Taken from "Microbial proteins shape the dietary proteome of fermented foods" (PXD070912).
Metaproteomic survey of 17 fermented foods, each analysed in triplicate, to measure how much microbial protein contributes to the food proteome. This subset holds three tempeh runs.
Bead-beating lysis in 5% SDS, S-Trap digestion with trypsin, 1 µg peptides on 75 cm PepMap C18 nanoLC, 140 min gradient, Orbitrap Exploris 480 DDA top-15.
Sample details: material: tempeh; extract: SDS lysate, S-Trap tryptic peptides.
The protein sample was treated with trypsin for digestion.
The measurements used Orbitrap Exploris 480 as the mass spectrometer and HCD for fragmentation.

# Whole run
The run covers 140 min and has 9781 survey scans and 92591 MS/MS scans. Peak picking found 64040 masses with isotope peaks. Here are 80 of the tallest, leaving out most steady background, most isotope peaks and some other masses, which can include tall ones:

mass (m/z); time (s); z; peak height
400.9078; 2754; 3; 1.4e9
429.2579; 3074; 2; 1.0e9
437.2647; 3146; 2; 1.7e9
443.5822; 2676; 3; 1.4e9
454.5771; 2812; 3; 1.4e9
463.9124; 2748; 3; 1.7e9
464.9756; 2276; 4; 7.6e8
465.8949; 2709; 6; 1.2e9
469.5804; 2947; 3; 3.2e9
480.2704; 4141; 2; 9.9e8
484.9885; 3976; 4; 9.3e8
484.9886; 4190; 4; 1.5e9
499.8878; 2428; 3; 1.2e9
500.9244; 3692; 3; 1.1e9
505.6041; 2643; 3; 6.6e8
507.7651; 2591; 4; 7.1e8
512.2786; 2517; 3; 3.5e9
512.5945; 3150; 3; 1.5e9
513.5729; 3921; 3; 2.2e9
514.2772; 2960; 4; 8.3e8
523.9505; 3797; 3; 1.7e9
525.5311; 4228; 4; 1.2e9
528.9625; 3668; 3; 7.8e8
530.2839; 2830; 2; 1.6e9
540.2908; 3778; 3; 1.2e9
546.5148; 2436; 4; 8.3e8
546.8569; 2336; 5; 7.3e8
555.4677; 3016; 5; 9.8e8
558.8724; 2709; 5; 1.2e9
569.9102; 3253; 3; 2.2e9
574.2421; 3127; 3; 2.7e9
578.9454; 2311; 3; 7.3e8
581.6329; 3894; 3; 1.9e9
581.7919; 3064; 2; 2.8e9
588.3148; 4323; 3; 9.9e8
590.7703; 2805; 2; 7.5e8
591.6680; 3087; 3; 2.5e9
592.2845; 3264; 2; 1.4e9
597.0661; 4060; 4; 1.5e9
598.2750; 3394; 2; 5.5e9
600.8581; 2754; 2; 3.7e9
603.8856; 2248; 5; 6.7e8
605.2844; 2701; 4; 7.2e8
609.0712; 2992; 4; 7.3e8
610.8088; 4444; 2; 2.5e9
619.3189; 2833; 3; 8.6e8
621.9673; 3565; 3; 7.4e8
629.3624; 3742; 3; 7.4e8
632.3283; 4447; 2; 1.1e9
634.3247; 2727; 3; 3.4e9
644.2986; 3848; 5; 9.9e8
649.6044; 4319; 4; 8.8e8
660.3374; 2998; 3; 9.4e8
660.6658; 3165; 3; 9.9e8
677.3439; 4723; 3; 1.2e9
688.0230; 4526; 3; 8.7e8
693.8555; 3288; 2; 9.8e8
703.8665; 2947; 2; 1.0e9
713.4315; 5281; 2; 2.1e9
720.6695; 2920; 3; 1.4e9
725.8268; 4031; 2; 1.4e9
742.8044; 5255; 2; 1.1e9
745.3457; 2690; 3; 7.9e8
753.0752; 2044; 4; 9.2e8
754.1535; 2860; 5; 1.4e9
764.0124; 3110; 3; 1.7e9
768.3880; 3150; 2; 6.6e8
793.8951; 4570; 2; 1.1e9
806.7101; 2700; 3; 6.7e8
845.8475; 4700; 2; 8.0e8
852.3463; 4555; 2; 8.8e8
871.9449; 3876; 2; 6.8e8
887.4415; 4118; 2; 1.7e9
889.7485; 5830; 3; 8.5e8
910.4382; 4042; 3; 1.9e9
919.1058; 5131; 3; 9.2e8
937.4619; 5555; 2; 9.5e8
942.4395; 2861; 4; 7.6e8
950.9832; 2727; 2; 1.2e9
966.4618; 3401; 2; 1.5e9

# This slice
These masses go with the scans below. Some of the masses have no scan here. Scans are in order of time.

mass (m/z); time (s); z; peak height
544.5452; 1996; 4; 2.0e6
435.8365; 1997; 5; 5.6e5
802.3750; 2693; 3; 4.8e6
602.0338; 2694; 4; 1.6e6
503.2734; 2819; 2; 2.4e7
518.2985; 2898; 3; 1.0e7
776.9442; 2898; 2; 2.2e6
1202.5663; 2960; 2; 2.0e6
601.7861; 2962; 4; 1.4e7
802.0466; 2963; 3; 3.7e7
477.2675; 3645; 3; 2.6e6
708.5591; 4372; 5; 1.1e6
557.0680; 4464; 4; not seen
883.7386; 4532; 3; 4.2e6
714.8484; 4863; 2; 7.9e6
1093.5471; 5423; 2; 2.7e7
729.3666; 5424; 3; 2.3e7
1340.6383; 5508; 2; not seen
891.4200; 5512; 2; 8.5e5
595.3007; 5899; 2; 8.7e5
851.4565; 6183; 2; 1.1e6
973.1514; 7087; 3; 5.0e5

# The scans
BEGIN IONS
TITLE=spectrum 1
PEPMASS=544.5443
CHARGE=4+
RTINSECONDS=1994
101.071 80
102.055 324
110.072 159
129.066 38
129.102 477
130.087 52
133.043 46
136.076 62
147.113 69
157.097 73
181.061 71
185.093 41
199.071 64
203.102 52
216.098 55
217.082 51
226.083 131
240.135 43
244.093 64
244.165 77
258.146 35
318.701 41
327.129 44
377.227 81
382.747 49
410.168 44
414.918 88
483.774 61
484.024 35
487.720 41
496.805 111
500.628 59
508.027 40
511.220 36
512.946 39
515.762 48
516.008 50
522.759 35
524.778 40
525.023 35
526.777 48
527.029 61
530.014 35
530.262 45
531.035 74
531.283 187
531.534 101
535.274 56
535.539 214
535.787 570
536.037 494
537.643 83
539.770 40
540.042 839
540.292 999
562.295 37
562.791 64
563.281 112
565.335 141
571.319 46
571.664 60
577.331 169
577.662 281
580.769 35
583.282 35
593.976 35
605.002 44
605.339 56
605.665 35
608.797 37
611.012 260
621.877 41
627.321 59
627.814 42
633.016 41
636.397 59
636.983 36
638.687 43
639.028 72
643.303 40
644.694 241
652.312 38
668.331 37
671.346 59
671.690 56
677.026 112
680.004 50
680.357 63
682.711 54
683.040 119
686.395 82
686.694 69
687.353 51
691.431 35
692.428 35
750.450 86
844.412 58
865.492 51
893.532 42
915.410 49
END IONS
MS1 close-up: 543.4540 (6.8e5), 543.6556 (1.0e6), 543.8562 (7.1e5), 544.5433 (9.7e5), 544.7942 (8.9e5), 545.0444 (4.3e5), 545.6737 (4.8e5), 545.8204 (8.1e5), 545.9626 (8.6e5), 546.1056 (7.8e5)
Best candidate: ENTTTEKEIHVEKHRVPK
Certainty: 99%
Competing matches: none close
Fragment annotation: y1 (147.113), y2 (244.165), y5 (636.397), y5^2+ (318.701), y6^2+ (382.747), y7 (893.532), y8^2+ (496.805), y9^2+ (565.335), y9^3+ (377.227), y10^2+ (621.877), y10^3+ (414.918), y11^2+ (686.395), y12^2+ (750.450), y12^3+ (500.628), y14^2+ (865.492), y14^3+ (577.331), y15^3+ (611.012), y16^3+ (644.694), y16^4+ (483.774), y17^3+ (682.711), b2 (244.093), b17^3+ (677.026), y1-18 (129.102), y1-17 (130.087), b2-18 (226.083), b3-18 (327.129), b8-18 (915.410), b10-18^2+ (583.282), a1 (102.055), a2 (216.098), p-18^4+ (540.042), p-17^4+ (540.292), TT-18 internal (185.093), TT internal (203.102), EK-18 internal (240.135), EK internal (258.146), imm H (110.072), y16^4+ iso1 (484.024), y14^3+ iso1 (577.662), y17^3+ iso1 (683.040)

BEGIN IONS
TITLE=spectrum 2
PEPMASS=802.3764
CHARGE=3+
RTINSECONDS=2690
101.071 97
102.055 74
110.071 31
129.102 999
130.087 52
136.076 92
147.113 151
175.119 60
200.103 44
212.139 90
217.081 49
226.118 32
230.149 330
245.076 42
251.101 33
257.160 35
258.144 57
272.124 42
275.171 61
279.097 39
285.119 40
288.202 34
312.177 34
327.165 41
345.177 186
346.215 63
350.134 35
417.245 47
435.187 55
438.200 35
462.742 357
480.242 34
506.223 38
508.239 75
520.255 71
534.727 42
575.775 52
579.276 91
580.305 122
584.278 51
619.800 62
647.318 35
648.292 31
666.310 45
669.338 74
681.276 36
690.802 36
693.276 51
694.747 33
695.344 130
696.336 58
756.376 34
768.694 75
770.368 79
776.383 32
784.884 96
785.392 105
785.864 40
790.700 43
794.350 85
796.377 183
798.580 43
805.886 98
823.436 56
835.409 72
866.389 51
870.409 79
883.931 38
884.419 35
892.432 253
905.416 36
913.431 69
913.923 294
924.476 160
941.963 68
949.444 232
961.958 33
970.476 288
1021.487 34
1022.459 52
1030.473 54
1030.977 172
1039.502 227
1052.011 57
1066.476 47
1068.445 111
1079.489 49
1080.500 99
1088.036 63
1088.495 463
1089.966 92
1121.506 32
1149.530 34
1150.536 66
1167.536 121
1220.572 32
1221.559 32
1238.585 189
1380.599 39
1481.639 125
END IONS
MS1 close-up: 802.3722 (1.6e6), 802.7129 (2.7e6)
Best candidate: TKDYASEASDVAQN(+0.98)TKDYAAQK
Certainty: 99%
Competing matches: none close
Fragment annotation: y1 (147.113), y2 (275.171), y4 (417.245), y5 (580.305), y7 (823.436), y8 (924.476), y8^2+ (462.742), y9 (1039.502), y9^2+ (520.255), y11^2+ (619.800), y12^2+ (669.338), y14^2+ (770.368), y15^2+ (805.886), y16^2+ (870.409), y17^2+ (913.923), y18^2+ (949.444), y19^2+ (1030.977), y20^2+ (1088.495), y21^3+ (768.694), b2 (230.149), b3 (345.177), b4 (508.239), b5 (579.276), b6 (666.310), b8 (866.389), b10 (1068.445), b10^2+ (534.727), b14 (1481.639), y1-18 (129.102), y1-17 (130.087), y2-18 (257.160), y2-17 (258.144), y9-18 (1021.487), y10-17 (1150.536), y10-17^2+ (575.775), y17-17^2+ (905.416), y20-18^2+ (1079.489), b2-18 (212.139), b3-18 (327.165), b6-18 (648.292), a4 (480.242), p-18^3+ (796.377), AQ internal (200.103), SE internal (217.081), DY-28 internal (251.101), DY internal (279.097), DYA internal (350.134), imm Q (101.071), imm E (102.055), imm Y (136.076)

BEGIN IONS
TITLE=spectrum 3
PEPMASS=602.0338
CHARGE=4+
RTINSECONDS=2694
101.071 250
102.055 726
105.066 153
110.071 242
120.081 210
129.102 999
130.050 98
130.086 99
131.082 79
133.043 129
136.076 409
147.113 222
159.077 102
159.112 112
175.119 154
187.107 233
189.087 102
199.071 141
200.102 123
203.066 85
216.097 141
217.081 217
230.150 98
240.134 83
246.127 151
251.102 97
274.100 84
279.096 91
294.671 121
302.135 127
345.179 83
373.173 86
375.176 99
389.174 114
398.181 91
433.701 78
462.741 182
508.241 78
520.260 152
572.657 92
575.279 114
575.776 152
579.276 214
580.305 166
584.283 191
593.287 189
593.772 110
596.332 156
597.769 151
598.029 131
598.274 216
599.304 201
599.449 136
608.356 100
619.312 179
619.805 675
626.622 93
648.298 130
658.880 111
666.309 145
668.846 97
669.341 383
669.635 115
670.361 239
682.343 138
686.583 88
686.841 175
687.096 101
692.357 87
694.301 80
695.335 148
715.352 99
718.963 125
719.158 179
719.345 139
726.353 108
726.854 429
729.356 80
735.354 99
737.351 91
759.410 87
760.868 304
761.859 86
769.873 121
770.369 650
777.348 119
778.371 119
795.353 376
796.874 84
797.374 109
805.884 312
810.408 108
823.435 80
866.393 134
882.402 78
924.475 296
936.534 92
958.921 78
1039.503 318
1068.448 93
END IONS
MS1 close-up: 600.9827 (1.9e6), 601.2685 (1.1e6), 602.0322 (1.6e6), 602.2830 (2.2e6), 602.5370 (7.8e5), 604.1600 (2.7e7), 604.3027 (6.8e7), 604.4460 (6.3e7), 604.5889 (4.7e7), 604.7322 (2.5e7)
The same neutral mass as scan 2, at another charge and at about the same time. Shared peaks include that scan's y8, y8^2+, y9, y9^2+, y11^2+, y12^2+, y14^2+ and y15^2+.
Best candidate: TKDYASEASDVAQN(+0.98)TKDYAAQK
Certainty: 99%
Competing matches: none close
Fragment annotation: y1 (147.113), y5 (580.305), y6 (695.335), y7 (823.435), y8 (924.475), y8^2+ (462.741), y9 (1039.503), y9^2+ (520.260), y10^2+ (584.283), y11^2+ (619.805), y12^2+ (669.341), y13^2+ (726.854), y14^2+ (770.369), y15^2+ (805.884), b2 (230.150), b3 (345.179), b4 (508.241), b5 (579.276), b6 (666.309), b7 (795.353), b7^2+ (398.181), b8 (866.393), b8^2+ (433.701), b10 (1068.448), y1-18 (129.102), y1-17 (130.086), y10-18^2+ (575.279), y10-17^2+ (575.776), y14-17^2+ (761.859), y15-18^2+ (796.874), y15-17^2+ (797.374), b6-18 (648.298), b7-18 (777.348), b7-18^2+ (389.174), p-17^4+ (597.769), AS-28 internal (131.082), AS internal (159.077), SE-28 internal (189.087), SE-18 internal (199.071), AQ internal (200.102), SD internal (203.066), SE internal (217.081), DY-28 internal (251.102), DY internal (279.096), SDV internal (302.135), ASDV internal (373.173), imm Q (101.071), imm E (102.055), imm Y (136.076)

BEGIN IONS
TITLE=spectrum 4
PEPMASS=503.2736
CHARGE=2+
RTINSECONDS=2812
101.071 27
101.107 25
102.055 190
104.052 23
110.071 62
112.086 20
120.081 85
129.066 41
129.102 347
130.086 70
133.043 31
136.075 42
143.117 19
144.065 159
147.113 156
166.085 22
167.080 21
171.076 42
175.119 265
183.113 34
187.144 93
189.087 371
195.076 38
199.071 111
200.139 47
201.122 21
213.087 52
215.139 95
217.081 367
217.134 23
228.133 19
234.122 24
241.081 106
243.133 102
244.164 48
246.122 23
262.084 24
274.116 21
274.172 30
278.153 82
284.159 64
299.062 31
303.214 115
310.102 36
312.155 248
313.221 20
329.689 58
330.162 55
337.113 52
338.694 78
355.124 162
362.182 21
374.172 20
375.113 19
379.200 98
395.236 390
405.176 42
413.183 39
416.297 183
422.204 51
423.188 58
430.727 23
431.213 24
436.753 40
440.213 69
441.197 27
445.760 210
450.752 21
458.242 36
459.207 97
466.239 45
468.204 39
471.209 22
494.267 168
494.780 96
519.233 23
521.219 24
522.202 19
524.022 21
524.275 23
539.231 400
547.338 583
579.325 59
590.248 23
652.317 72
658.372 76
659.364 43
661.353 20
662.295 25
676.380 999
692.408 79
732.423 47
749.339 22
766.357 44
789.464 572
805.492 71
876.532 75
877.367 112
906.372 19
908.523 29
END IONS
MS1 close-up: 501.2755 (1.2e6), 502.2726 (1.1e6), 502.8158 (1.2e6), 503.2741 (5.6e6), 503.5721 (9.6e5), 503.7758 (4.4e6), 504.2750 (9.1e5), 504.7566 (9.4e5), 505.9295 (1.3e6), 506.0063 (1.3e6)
Best candidate: DTLEMIKR
Certainty: 99%
Competing matches: none close
Fragment annotation: y1 (175.119), y2 (303.214), y3 (416.297), y4 (547.338), y4^2+ (274.172), y5 (676.380), y5^2+ (338.694), y6 (789.464), y6^2+ (395.236), y7^2+ (445.760), b2 (217.081), b3 (330.162), b4 (459.207), b5 (590.248), y5-18 (658.372), y5-18^2+ (329.689), y7-18^2+ (436.753), b2-18 (199.071), b3-18 (312.155), b4-18 (441.197), a2 (189.087), a4 (431.213), p-18^2+ (494.267), TL-28 internal (187.144), TL internal (215.139), LE internal (243.133), LEM internal (374.172), imm K (101.107), imm E (102.055), imm M (104.052), imm R-17 (112.086)

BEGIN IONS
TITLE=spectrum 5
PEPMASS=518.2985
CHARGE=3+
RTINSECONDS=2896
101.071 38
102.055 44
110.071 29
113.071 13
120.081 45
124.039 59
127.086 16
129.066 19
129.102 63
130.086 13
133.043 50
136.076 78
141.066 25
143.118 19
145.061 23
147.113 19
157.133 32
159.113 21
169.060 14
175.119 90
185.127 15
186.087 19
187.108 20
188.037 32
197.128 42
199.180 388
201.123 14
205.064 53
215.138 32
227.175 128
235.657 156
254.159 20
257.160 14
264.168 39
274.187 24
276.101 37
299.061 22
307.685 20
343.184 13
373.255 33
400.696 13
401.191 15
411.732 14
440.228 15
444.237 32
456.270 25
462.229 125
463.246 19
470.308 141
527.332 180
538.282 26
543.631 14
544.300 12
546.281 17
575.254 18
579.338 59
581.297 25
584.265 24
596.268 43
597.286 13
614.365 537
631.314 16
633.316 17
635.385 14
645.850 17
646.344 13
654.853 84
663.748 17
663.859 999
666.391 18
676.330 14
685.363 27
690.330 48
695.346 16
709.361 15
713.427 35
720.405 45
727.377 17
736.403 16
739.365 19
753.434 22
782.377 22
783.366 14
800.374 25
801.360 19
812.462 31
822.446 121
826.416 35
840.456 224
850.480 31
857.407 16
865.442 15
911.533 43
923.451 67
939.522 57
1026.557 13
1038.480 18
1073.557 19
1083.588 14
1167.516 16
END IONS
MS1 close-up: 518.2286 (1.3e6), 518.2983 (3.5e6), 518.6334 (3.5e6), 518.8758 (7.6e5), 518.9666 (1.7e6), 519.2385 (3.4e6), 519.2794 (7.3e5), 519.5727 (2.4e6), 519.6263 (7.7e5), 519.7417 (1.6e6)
Best candidate: LLPRGESSVSGPVVR
Certainty: 99%
Competing matches: none close
Fragment annotation: y1 (175.119), y2 (274.187), y3 (373.255), y4 (470.308), y4^2+ (235.657), y5 (527.332), y5^2+ (264.168), y6 (614.365), y6^2+ (307.685), y7 (713.427), y11 (1073.557), y13^2+ (663.859), y14^2+ (720.405), b2 (227.175), b6 (666.391), b8 (840.456), b9 (939.522), b10 (1026.557), b11 (1083.588), y2-17 (257.160), y13-18^2+ (654.853), b7-17 (736.403), b8-18 (822.446), a2 (199.180), a8 (812.462), a9 (911.533), SG internal (145.061), SV-28 internal (159.113), SV internal (187.108), PV internal (197.128), PR internal (254.159), PRGE internal (440.228), imm E (102.055)
Likely co-fragmented peptide: GM(+15.99)AIEDPSC(+57.02)PHGIR [z=3] - b2 (205.064), b3 (276.101), y5 (579.338), y6 (739.365), y8 (923.451), y9 (1038.480), y10 (1167.516)

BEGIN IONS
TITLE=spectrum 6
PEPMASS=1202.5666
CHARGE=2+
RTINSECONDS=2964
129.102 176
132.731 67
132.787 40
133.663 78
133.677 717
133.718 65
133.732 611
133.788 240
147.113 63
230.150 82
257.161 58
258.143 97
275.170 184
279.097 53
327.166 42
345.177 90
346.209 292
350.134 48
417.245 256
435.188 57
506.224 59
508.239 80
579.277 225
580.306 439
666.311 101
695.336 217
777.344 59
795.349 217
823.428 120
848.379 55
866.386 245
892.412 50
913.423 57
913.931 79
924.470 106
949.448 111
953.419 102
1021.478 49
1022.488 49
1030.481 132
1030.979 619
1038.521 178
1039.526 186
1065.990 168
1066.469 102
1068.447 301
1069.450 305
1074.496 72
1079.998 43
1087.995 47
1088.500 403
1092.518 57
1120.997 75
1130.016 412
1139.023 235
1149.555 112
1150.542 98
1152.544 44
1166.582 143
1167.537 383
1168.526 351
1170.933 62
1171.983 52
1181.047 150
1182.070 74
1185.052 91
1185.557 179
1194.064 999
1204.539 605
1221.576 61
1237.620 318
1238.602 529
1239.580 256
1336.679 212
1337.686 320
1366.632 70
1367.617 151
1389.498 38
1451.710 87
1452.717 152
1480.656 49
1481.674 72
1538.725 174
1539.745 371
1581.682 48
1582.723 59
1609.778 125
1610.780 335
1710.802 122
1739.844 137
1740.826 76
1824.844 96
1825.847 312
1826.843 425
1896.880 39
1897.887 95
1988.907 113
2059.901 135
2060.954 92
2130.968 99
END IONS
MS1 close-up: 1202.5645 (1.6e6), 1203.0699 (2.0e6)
Relative to scan 3, the neutral mass is about 0.99 Da lighter. Recurring here: scan 3's b7, b8, b10, y1, y5, y6, y7 and y8. Shifted by that mass: that scan's y9 to 1038.521.
Best candidate: TKDYASEASDVAQNTKDYAAQK
Certainty: 99%
Competing matches: none close
Fragment annotation: y1 (147.113), y2 (275.170), y3 (346.209), y4 (417.245), y5 (580.306), y6 (695.336), y7 (823.428), y8 (924.470), y9 (1038.521), y10 (1166.582), y11 (1237.620), y12 (1336.679), y13 (1451.710), y14 (1538.725), y15 (1609.778), y17 (1825.847), y17^2+ (913.423), y18 (1896.880), y19^2+ (1030.481), y20^2+ (1087.995), b2 (230.150), b3 (345.177), b4 (508.239), b5 (579.277), b6 (666.311), b7 (795.349), b8 (866.386), b9 (953.419), b10 (1068.447), b14 (1480.656), b15 (1581.682), b17 (1824.844), y1-18 (129.102), y2-18 (257.161), y2-17 (258.143), y9-17 (1021.478), y10-17 (1149.555), b3-18 (327.166), b7-18 (777.344), b8-18 (848.379), b21-17^2+ (1120.997), p-17^2+ (1194.064), DY internal (279.097), DYA internal (350.134), y17^2+ iso1 (913.931), y9-17 iso1 (1022.488), y9 iso1 (1039.526), b10 iso1 (1069.450), y12 iso1 (1337.686), y13 iso1 (1452.717), y17 iso1 (1826.843)

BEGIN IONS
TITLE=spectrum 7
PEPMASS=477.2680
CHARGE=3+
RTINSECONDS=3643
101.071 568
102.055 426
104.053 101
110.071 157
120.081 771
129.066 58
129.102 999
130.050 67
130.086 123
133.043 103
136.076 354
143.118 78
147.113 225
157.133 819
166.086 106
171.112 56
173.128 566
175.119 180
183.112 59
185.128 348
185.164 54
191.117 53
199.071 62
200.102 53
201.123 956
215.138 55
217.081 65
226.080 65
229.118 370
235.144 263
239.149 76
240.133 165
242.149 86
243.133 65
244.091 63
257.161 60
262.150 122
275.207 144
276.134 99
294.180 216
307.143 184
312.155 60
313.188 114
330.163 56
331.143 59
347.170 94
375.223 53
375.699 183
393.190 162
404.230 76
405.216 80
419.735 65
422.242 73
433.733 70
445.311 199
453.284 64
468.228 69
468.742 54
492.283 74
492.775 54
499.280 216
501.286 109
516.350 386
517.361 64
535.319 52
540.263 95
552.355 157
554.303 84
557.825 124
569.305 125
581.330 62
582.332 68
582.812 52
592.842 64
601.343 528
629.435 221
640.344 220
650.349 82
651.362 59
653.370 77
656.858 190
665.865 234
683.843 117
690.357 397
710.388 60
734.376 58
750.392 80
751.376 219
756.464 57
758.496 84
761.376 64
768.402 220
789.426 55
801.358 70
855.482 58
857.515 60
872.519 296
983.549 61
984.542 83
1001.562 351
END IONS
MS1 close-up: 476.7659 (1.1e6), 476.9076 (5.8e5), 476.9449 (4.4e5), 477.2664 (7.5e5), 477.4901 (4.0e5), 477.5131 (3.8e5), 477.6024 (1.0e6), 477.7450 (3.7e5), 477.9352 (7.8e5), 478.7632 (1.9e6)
Best candidate: VESLENELAGLKK
Certainty: 99%
Competing matches: none close
Fragment annotation: y1 (147.113), y2 (275.207), y4 (445.311), y5 (516.350), y6 (629.435), y8 (872.519), y9 (1001.562), y9^2+ (501.286), y10^2+ (557.825), y11^2+ (601.343), y12^2+ (665.865), b2 (229.118), b7 (801.358), y1-18 (129.102), y1-17 (130.086), y9-18 (983.549), y9-17 (984.542), y9-18^2+ (492.283), y9-17^2+ (492.775), y12-18^2+ (656.858), b5-18 (540.263), a2 (201.123), LAG internal (242.149), ESL-18 internal (312.155), ESL internal (330.163), imm E (102.055)

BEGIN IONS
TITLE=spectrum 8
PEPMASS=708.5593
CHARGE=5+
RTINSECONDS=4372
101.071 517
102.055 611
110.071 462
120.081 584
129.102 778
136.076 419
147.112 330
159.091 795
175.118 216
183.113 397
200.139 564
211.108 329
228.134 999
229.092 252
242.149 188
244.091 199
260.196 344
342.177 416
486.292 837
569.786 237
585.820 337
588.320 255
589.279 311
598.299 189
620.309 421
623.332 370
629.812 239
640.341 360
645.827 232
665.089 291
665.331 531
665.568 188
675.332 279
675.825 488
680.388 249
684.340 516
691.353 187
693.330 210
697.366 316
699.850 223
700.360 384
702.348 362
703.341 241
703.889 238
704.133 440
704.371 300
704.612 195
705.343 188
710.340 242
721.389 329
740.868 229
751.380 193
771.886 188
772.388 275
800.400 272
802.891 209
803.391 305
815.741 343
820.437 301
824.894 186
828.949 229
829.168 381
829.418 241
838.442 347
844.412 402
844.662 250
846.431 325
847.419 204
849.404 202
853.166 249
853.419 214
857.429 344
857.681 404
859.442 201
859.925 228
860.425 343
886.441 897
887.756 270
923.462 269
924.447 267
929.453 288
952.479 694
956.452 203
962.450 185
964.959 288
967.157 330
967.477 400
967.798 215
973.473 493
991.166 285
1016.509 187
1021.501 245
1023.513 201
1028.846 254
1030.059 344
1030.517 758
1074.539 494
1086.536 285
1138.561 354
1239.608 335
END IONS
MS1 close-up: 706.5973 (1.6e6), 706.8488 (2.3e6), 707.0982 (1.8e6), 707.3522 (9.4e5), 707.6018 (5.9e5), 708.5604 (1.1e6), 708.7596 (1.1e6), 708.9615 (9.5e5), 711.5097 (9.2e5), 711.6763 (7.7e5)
Best candidate: LNNLNALEPDHRVESEGGLIQTWNSQHPELK
Certainty: 99%
Competing matches: none close
Fragment annotation: y1 (147.112), y2 (260.196), y4 (486.292), y7 (838.442), y8 (952.479), y9 (1138.561), y9^2+ (569.786), y10 (1239.608), y10^2+ (620.309), y11^2+ (684.340), y21^3+ (815.741), y23^3+ (886.441), y24^3+ (929.453), y25^3+ (967.157), y27^3+ (1028.846), b2 (228.134), b3 (342.177), b6 (640.341), b18^2+ (973.473), y1-18 (129.102), y7-18 (820.437), y11-18^2+ (675.332), y11-17^2+ (675.825), b2-17 (211.108), b18-17^2+ (964.959), b19-17^2+ (1021.501), a2 (200.139), EGG internal (244.091), imm Q (101.071), imm E (102.055), imm H (110.071), imm W (159.091)

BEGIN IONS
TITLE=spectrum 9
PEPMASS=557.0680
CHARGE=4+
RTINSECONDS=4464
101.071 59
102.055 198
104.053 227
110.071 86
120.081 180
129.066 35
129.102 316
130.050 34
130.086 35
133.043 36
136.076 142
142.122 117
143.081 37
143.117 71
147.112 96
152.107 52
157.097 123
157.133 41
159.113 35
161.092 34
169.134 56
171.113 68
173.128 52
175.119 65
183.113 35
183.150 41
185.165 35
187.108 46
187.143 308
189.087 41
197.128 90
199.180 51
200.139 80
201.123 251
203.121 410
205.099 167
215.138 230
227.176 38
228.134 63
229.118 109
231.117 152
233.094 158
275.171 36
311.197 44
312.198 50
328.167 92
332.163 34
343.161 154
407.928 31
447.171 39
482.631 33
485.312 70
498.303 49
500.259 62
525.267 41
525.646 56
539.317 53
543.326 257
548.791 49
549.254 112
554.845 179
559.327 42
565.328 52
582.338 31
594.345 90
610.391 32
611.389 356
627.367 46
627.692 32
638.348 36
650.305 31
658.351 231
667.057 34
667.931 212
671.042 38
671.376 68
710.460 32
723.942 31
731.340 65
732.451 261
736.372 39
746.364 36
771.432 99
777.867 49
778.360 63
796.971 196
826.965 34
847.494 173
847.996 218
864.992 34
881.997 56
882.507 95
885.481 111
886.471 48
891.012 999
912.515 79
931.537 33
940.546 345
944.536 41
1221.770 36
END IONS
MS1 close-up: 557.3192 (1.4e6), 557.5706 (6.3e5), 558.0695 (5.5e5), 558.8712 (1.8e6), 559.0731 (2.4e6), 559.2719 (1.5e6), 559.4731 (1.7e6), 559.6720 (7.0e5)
Best candidate: LTMVSTEEILLERPKPLGAK
Certainty: 99%
Competing matches: none close
Fragment annotation: y1 (147.112), y3 (275.171), y5 (485.312), y7 (710.460), y9^2+ (498.303), y10^2+ (554.845), y11 (1221.770), y11^2+ (611.389), y11^3+ (407.928), y12^2+ (667.931), y13^2+ (732.451), y14^2+ (796.971), y15^2+ (847.494), y15^3+ (565.328), y16^2+ (891.012), y16^3+ (594.345), y17^2+ (940.546), y17^3+ (627.367), y18^3+ (671.042), b2 (215.138), y1-18 (129.102), y1-17 (130.086), y2-18 (200.139), y2-17 (201.123), y13-17^2+ (723.942), y16-18^2+ (881.997), y16-17^2+ (882.507), y17-18^2+ (931.537), b2-18 (197.128), b3-18 (328.167), a2 (187.143), GA-28 internal (101.071), GA internal (129.066), LG-28 internal (143.117), VS-28 internal (159.113), ST-28 internal (161.092), LG internal (171.113), VS internal (187.108), ST internal (189.087), IL-28 internal (199.180), MV-28 internal (203.121), TM-28 internal (205.099), IL internal (227.176), MV internal (231.117), TM internal (233.094), TMV internal (332.163), STEE internal (447.171), imm E (102.055), imm M (104.053), y18^3+ iso1 (671.376), y15^2+ iso1 (847.996)

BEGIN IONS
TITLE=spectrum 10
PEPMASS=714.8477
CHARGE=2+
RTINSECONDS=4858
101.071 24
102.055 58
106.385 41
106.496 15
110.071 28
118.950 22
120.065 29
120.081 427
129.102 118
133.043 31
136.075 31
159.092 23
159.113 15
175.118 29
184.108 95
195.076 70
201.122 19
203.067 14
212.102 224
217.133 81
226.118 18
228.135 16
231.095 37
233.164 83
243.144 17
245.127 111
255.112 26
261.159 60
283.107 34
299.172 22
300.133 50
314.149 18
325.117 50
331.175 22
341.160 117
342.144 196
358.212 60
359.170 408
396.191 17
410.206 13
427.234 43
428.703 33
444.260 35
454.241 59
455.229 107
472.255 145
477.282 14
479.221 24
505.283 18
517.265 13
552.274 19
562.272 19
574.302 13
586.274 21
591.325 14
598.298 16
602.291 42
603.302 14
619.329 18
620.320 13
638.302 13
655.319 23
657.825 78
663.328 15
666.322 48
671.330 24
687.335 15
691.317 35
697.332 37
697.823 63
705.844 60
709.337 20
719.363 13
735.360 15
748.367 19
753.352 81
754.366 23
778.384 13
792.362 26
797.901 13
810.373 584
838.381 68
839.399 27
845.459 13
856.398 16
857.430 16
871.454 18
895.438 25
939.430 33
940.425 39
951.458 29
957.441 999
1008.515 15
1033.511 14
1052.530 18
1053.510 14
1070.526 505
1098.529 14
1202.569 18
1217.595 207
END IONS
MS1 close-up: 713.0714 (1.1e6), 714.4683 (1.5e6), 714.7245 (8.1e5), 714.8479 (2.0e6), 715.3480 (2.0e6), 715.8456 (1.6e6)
Best candidate: NPFLFGSNRFET
Certainty: 99%
Competing matches: none close
Fragment annotation: y1 (120.065), y4 (552.274), y5 (666.322), y6 (753.352), y7 (810.373), y8 (957.441), y8^2+ (479.221), y9 (1070.526), y10 (1217.595), y11^2+ (657.825), b2 (212.102), b3 (359.170), b4 (472.255), b5 (619.329), b9 (1033.511), b9^2+ (517.265), b11^2+ (655.319), y1-18 (102.055), y2-18 (231.095), y7-18 (792.362), y8-18 (939.430), y9-17 (1053.510), b2-17 (195.076), b3-18 (341.160), b3-17 (342.144), b4-18 (454.241), b4-17 (455.229), b5-17 (602.291), a2 (184.108), a3 (331.175), a4 (444.260), a5 (591.325), p-18^2+ (705.844), PF-28 internal (217.133), FL-28 internal (233.164), PF internal (245.127), FL internal (261.159), PFL internal (358.212), PFLF internal (505.283), imm F (120.081), y8-18 iso1 (940.425)

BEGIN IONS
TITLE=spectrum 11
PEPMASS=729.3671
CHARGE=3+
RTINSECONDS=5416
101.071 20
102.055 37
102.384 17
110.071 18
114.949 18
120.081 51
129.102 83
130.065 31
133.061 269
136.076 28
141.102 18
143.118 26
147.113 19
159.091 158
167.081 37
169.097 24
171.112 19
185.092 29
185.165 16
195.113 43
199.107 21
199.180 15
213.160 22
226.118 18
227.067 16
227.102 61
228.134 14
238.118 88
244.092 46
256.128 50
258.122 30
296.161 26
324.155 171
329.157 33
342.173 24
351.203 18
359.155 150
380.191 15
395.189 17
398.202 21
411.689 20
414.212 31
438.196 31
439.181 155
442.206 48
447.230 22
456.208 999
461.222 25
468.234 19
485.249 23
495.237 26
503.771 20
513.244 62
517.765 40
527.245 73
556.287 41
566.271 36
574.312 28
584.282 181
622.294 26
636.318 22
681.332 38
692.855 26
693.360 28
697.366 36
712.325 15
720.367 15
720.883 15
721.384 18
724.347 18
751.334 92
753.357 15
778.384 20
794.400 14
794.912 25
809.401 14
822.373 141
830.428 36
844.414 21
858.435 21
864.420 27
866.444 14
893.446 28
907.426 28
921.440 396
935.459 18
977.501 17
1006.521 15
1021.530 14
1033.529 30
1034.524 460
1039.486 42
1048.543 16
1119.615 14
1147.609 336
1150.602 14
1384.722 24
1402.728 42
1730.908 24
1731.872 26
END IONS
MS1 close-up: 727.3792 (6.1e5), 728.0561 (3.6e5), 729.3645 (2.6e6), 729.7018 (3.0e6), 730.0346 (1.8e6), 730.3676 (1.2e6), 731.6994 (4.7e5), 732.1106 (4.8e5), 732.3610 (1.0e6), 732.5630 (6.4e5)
Best candidate: AVDAQHEAVILPSAWAAPPEN
Certainty: 99%
Competing matches: none close
Fragment annotation: y1 (133.061), y3 (359.155), y4 (456.208), y5 (527.245), y10 (1039.486), b2 (171.112), b6 (622.294), b7 (751.334), b8 (822.373), b8^2+ (411.689), b9 (921.440), b9^2+ (461.222), b10 (1034.524), b10^2+ (517.765), b11 (1147.609), b11^2+ (574.312), b14 (1402.728), b15^2+ (794.912), b16^2+ (830.428), y2-18 (244.092), y4-18 (438.196), y4-17 (439.181), b14-18 (1384.722), b14-17^2+ (693.360), a2 (143.118), a9 (893.446), a11 (1119.615), AP-28 internal (141.102), PS-18 internal (167.081), AP internal (169.097), PS internal (185.092), VI-28 internal (185.165), PP internal (195.113), PE-28 internal (199.107), VI internal (213.160), PE internal (227.102), PSA-18 internal (238.118), PSA internal (256.128), AW internal (258.122), PPE internal (324.155), AWA internal (329.157), APPE internal (395.189), PSAW internal (442.206), PSAWA internal (513.244), PSAWAA internal (584.282), imm Q (101.071), imm E (102.055), imm H (110.071), imm W (159.091)

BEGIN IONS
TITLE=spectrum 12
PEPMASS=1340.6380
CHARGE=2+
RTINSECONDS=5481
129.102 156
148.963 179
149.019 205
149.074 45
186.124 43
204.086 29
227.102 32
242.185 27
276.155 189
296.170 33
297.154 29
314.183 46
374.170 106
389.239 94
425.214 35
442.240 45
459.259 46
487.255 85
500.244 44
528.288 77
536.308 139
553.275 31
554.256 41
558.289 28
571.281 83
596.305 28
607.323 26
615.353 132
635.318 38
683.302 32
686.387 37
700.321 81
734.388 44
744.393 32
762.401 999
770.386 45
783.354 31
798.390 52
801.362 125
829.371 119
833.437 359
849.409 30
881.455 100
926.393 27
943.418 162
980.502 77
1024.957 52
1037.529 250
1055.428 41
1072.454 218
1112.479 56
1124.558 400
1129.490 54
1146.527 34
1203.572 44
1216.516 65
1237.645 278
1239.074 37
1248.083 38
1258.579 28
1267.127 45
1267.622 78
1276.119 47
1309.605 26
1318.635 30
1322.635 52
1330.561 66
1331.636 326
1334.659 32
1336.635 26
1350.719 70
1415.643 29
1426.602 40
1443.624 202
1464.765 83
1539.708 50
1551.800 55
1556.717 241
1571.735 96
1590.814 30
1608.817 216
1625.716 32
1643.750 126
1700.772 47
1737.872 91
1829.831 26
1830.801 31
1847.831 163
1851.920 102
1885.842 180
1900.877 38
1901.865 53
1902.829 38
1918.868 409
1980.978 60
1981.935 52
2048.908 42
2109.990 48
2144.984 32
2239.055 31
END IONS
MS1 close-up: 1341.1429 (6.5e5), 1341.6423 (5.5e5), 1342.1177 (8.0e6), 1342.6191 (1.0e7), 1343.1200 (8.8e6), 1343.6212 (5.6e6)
Best candidate: GKQQEEENEGSNILSWFAPEFLK
Certainty: 70%
Competing matches: none close
Fragment annotation: y4 (536.308), y8 (1037.529), y9 (1124.558), y10 (1237.645), y11 (1350.719), y12 (1464.765), y13 (1551.800), y14 (1608.817), y15 (1737.872), y16 (1851.920), y17 (1980.978), y18 (2109.990), y19 (2239.055), y21^2+ (1248.083), b2 (186.124), b3 (314.183), b4 (442.240), b5 (571.281), b6 (700.321), b7 (829.371), b8 (943.418), b9 (1072.454), b10 (1129.490), b11 (1216.516), b12 (1330.561), b13 (1443.624), b14 (1556.717), b15 (1643.750), b16 (1829.831), b19 (2144.984), y1-18 (129.102), y2-18 (242.185), y5-18 (615.353), y6-18 (686.387), y14-18 (1590.814), y21-18^2+ (1239.074), b3-18 (296.170), b3-17 (297.154), b4-17 (425.214), b5-18 (553.275), b5-17 (554.256), b6-17 (683.302), b8-17 (926.393), b9-17 (1055.428), b13-17 (1426.602), b14-17 (1539.708), b15-18 (1625.716), b22-18^2+ (1258.579), a13 (1415.643), p-18^2+ (1331.636), PE internal (227.102), PEF internal (374.170), PEFL internal (487.255)

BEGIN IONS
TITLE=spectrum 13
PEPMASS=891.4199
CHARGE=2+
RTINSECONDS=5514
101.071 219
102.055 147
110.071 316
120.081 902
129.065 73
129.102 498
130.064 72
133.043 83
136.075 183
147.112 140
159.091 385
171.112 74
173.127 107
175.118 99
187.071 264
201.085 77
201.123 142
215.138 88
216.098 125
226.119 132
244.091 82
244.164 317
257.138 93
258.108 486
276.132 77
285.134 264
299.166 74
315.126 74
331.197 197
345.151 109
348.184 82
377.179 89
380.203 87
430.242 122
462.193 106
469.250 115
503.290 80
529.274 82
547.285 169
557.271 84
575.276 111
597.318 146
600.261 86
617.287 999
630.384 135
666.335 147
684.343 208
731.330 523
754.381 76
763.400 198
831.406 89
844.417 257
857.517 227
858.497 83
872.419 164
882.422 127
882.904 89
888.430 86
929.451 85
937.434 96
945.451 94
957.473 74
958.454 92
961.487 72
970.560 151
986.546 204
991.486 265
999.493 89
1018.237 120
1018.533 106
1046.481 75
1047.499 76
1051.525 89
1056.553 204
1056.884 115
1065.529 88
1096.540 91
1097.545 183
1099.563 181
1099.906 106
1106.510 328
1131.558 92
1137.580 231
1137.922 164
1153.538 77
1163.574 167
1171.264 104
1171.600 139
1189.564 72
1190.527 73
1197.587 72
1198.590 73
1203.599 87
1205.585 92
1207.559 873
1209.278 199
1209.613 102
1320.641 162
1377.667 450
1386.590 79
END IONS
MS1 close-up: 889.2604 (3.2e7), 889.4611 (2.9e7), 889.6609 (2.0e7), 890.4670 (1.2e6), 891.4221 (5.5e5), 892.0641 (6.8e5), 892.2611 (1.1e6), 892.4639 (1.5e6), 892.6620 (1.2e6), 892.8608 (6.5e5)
Best candidate: GEAFGITDFINPGDSNK
Certainty: 99%
Competing matches: none close
Fragment annotation: y1 (147.112), y3 (348.184), y6 (617.287), y7 (731.330), y8 (844.417), y9 (991.486), y10 (1106.510), y11 (1207.559), y12 (1320.641), y13 (1377.667), b2 (187.071), b3 (258.108), b5 (462.193), b6 (575.276), y1-18 (129.102), y6-17 (600.261), y11-18 (1189.564), y11-17 (1190.527), b6-18 (557.271), a6 (547.285), p-18^2+ (882.422), p-17^2+ (882.904), AFG internal (276.132), imm E (102.055), imm F (120.081)

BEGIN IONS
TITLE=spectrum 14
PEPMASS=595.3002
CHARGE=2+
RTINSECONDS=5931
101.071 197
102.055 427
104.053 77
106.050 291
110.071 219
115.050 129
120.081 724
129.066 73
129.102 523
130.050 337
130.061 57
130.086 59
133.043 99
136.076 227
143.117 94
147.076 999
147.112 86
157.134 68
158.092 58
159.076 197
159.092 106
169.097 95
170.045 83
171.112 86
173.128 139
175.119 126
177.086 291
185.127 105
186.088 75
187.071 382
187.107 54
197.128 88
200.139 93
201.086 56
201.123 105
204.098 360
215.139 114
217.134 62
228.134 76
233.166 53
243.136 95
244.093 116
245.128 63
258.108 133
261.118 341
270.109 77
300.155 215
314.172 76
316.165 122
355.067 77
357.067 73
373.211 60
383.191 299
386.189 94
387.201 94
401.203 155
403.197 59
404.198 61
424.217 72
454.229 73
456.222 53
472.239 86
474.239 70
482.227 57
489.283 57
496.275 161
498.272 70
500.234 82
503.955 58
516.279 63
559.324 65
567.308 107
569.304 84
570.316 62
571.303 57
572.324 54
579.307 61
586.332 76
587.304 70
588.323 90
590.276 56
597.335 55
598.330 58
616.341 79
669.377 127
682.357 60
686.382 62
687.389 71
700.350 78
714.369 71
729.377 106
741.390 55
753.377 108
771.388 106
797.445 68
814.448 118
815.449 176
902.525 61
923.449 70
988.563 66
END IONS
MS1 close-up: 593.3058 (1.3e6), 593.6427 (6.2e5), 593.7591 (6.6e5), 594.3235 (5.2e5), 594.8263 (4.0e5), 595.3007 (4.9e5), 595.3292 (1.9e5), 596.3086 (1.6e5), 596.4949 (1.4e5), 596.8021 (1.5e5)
Best candidate: DAITIGEALEAS
Certainty: 99%
Competing matches: none close
Fragment annotation: y1 (106.050), y2 (177.086), b2 (187.071), b3 (300.155), b4 (401.203), b6 (571.303), b7 (700.350), b8 (771.388), y5-18 (472.239), b4-18 (383.191), b5-18 (496.275), b8-18 (753.377), a2 (159.076), a4 (373.211), imm E (102.055)

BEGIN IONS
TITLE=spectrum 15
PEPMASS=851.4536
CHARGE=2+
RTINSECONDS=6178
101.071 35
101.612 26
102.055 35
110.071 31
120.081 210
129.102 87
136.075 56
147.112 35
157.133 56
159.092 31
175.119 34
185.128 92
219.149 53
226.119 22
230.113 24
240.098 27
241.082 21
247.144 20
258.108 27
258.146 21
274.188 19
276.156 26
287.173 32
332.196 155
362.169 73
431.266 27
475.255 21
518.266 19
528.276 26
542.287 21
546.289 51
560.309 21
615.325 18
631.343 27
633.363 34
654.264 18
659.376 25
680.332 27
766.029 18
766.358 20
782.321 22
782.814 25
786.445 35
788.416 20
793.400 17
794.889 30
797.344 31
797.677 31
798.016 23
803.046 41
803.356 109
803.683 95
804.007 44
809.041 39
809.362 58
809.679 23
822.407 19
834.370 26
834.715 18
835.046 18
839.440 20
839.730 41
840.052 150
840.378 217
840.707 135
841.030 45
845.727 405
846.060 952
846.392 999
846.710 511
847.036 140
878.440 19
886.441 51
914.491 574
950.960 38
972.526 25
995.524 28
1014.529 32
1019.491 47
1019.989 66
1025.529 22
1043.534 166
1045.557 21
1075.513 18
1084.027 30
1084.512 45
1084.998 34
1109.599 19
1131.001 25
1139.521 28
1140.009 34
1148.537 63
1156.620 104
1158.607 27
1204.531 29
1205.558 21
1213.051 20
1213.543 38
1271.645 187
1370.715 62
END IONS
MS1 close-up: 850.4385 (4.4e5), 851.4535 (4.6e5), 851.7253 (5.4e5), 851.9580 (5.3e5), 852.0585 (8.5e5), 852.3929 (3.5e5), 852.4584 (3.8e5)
Best candidate: ALFVDLEPSVIDEVR
Certainty: 99%
Competing matches: none close
Fragment annotation: y1 (175.119), y2 (274.188), y5 (631.343), y8 (914.491), y9 (1043.534), y10 (1156.620), y11 (1271.645), y12 (1370.715), b2 (185.128), b3 (332.196), b4 (431.266), b5 (546.289), b6 (659.376), b7 (788.416), y9-18 (1025.529), b5-18 (528.276), a2 (157.133), FVD internal (362.169), LFVD internal (475.255), imm E (102.055), imm F (120.081)

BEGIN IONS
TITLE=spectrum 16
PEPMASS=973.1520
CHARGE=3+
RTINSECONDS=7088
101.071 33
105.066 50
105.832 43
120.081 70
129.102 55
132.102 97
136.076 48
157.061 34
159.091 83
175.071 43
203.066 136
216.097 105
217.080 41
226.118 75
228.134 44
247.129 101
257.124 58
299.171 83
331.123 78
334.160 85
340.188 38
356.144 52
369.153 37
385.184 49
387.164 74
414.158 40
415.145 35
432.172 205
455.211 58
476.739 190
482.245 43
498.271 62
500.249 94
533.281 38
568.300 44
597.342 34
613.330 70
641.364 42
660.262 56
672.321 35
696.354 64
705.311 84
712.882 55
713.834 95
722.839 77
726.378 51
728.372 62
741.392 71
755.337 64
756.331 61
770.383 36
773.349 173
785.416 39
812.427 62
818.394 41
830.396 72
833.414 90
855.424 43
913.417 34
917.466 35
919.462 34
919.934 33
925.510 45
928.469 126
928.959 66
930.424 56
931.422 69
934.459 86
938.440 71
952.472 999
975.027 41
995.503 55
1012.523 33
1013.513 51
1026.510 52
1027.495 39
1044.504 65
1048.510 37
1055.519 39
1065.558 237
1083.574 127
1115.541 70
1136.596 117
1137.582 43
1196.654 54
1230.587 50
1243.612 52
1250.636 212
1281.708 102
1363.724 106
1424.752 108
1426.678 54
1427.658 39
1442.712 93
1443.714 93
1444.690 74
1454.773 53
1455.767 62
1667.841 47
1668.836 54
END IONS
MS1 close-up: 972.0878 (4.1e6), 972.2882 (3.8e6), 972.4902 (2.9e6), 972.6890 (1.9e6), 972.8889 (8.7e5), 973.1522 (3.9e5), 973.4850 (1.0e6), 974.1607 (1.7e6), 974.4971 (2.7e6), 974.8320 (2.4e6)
Best candidate: EAWLIDSIEKQEPQPLESYDLVSDL
Certainty: 90%
Competing matches: none close
Fragment annotation: y1 (132.102), y2 (247.129), y3 (334.160), y11 (1250.636), y17^2+ (995.503), b3 (387.164), b4 (500.249), b5 (613.330), b6 (728.372), b8 (928.469), b12 (1442.712), b13^2+ (770.383), b14 (1667.841), b3-18 (369.153), b4-18 (482.245), imm Q (101.071), imm Y (136.076), imm W (159.091), b12 iso1 (1443.714), b14 iso1 (1668.836)

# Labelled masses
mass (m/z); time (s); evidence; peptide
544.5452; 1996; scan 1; ENTTTEKEIHVEKHRVPK
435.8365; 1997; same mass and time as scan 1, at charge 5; ENTTTEKEIHVEKHRVPK
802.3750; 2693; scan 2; TKDYASEASDVAQN(+0.98)TKDYAAQK
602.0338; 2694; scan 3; TKDYASEASDVAQN(+0.98)TKDYAAQK
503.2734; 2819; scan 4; DTLEMIKR
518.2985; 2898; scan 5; LLPRGESSVSGPVVR
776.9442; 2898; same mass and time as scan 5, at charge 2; LLPRGESSVSGPVVR
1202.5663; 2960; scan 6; TKDYASEASDVAQNTKDYAAQK
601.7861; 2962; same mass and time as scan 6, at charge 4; TKDYASEASDVAQNTKDYAAQK
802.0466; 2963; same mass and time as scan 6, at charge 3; TKDYASEASDVAQNTKDYAAQK
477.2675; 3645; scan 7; VESLENELAGLKK
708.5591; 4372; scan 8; LNNLNALEPDHRVESEGGLIQTWNSQHPELK
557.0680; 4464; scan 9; LTMVSTEEILLERPKPLGAK
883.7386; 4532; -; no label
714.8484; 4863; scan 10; NPFLFGSNRFET
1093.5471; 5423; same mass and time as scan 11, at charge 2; AVDAQHEAVILPSAWAAPPEN
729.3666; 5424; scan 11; AVDAQHEAVILPSAWAAPPEN
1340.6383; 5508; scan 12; GKQQEEENEGSNILSWFAPEFLK (uncertain)
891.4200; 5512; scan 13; GEAFGITDFINPGDSNK
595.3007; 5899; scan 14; DAITIGEALEAS
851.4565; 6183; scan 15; ALFVDLEPSVIDEVR
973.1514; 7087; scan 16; EAWLIDSIEKQEPQPLESYDLVSDL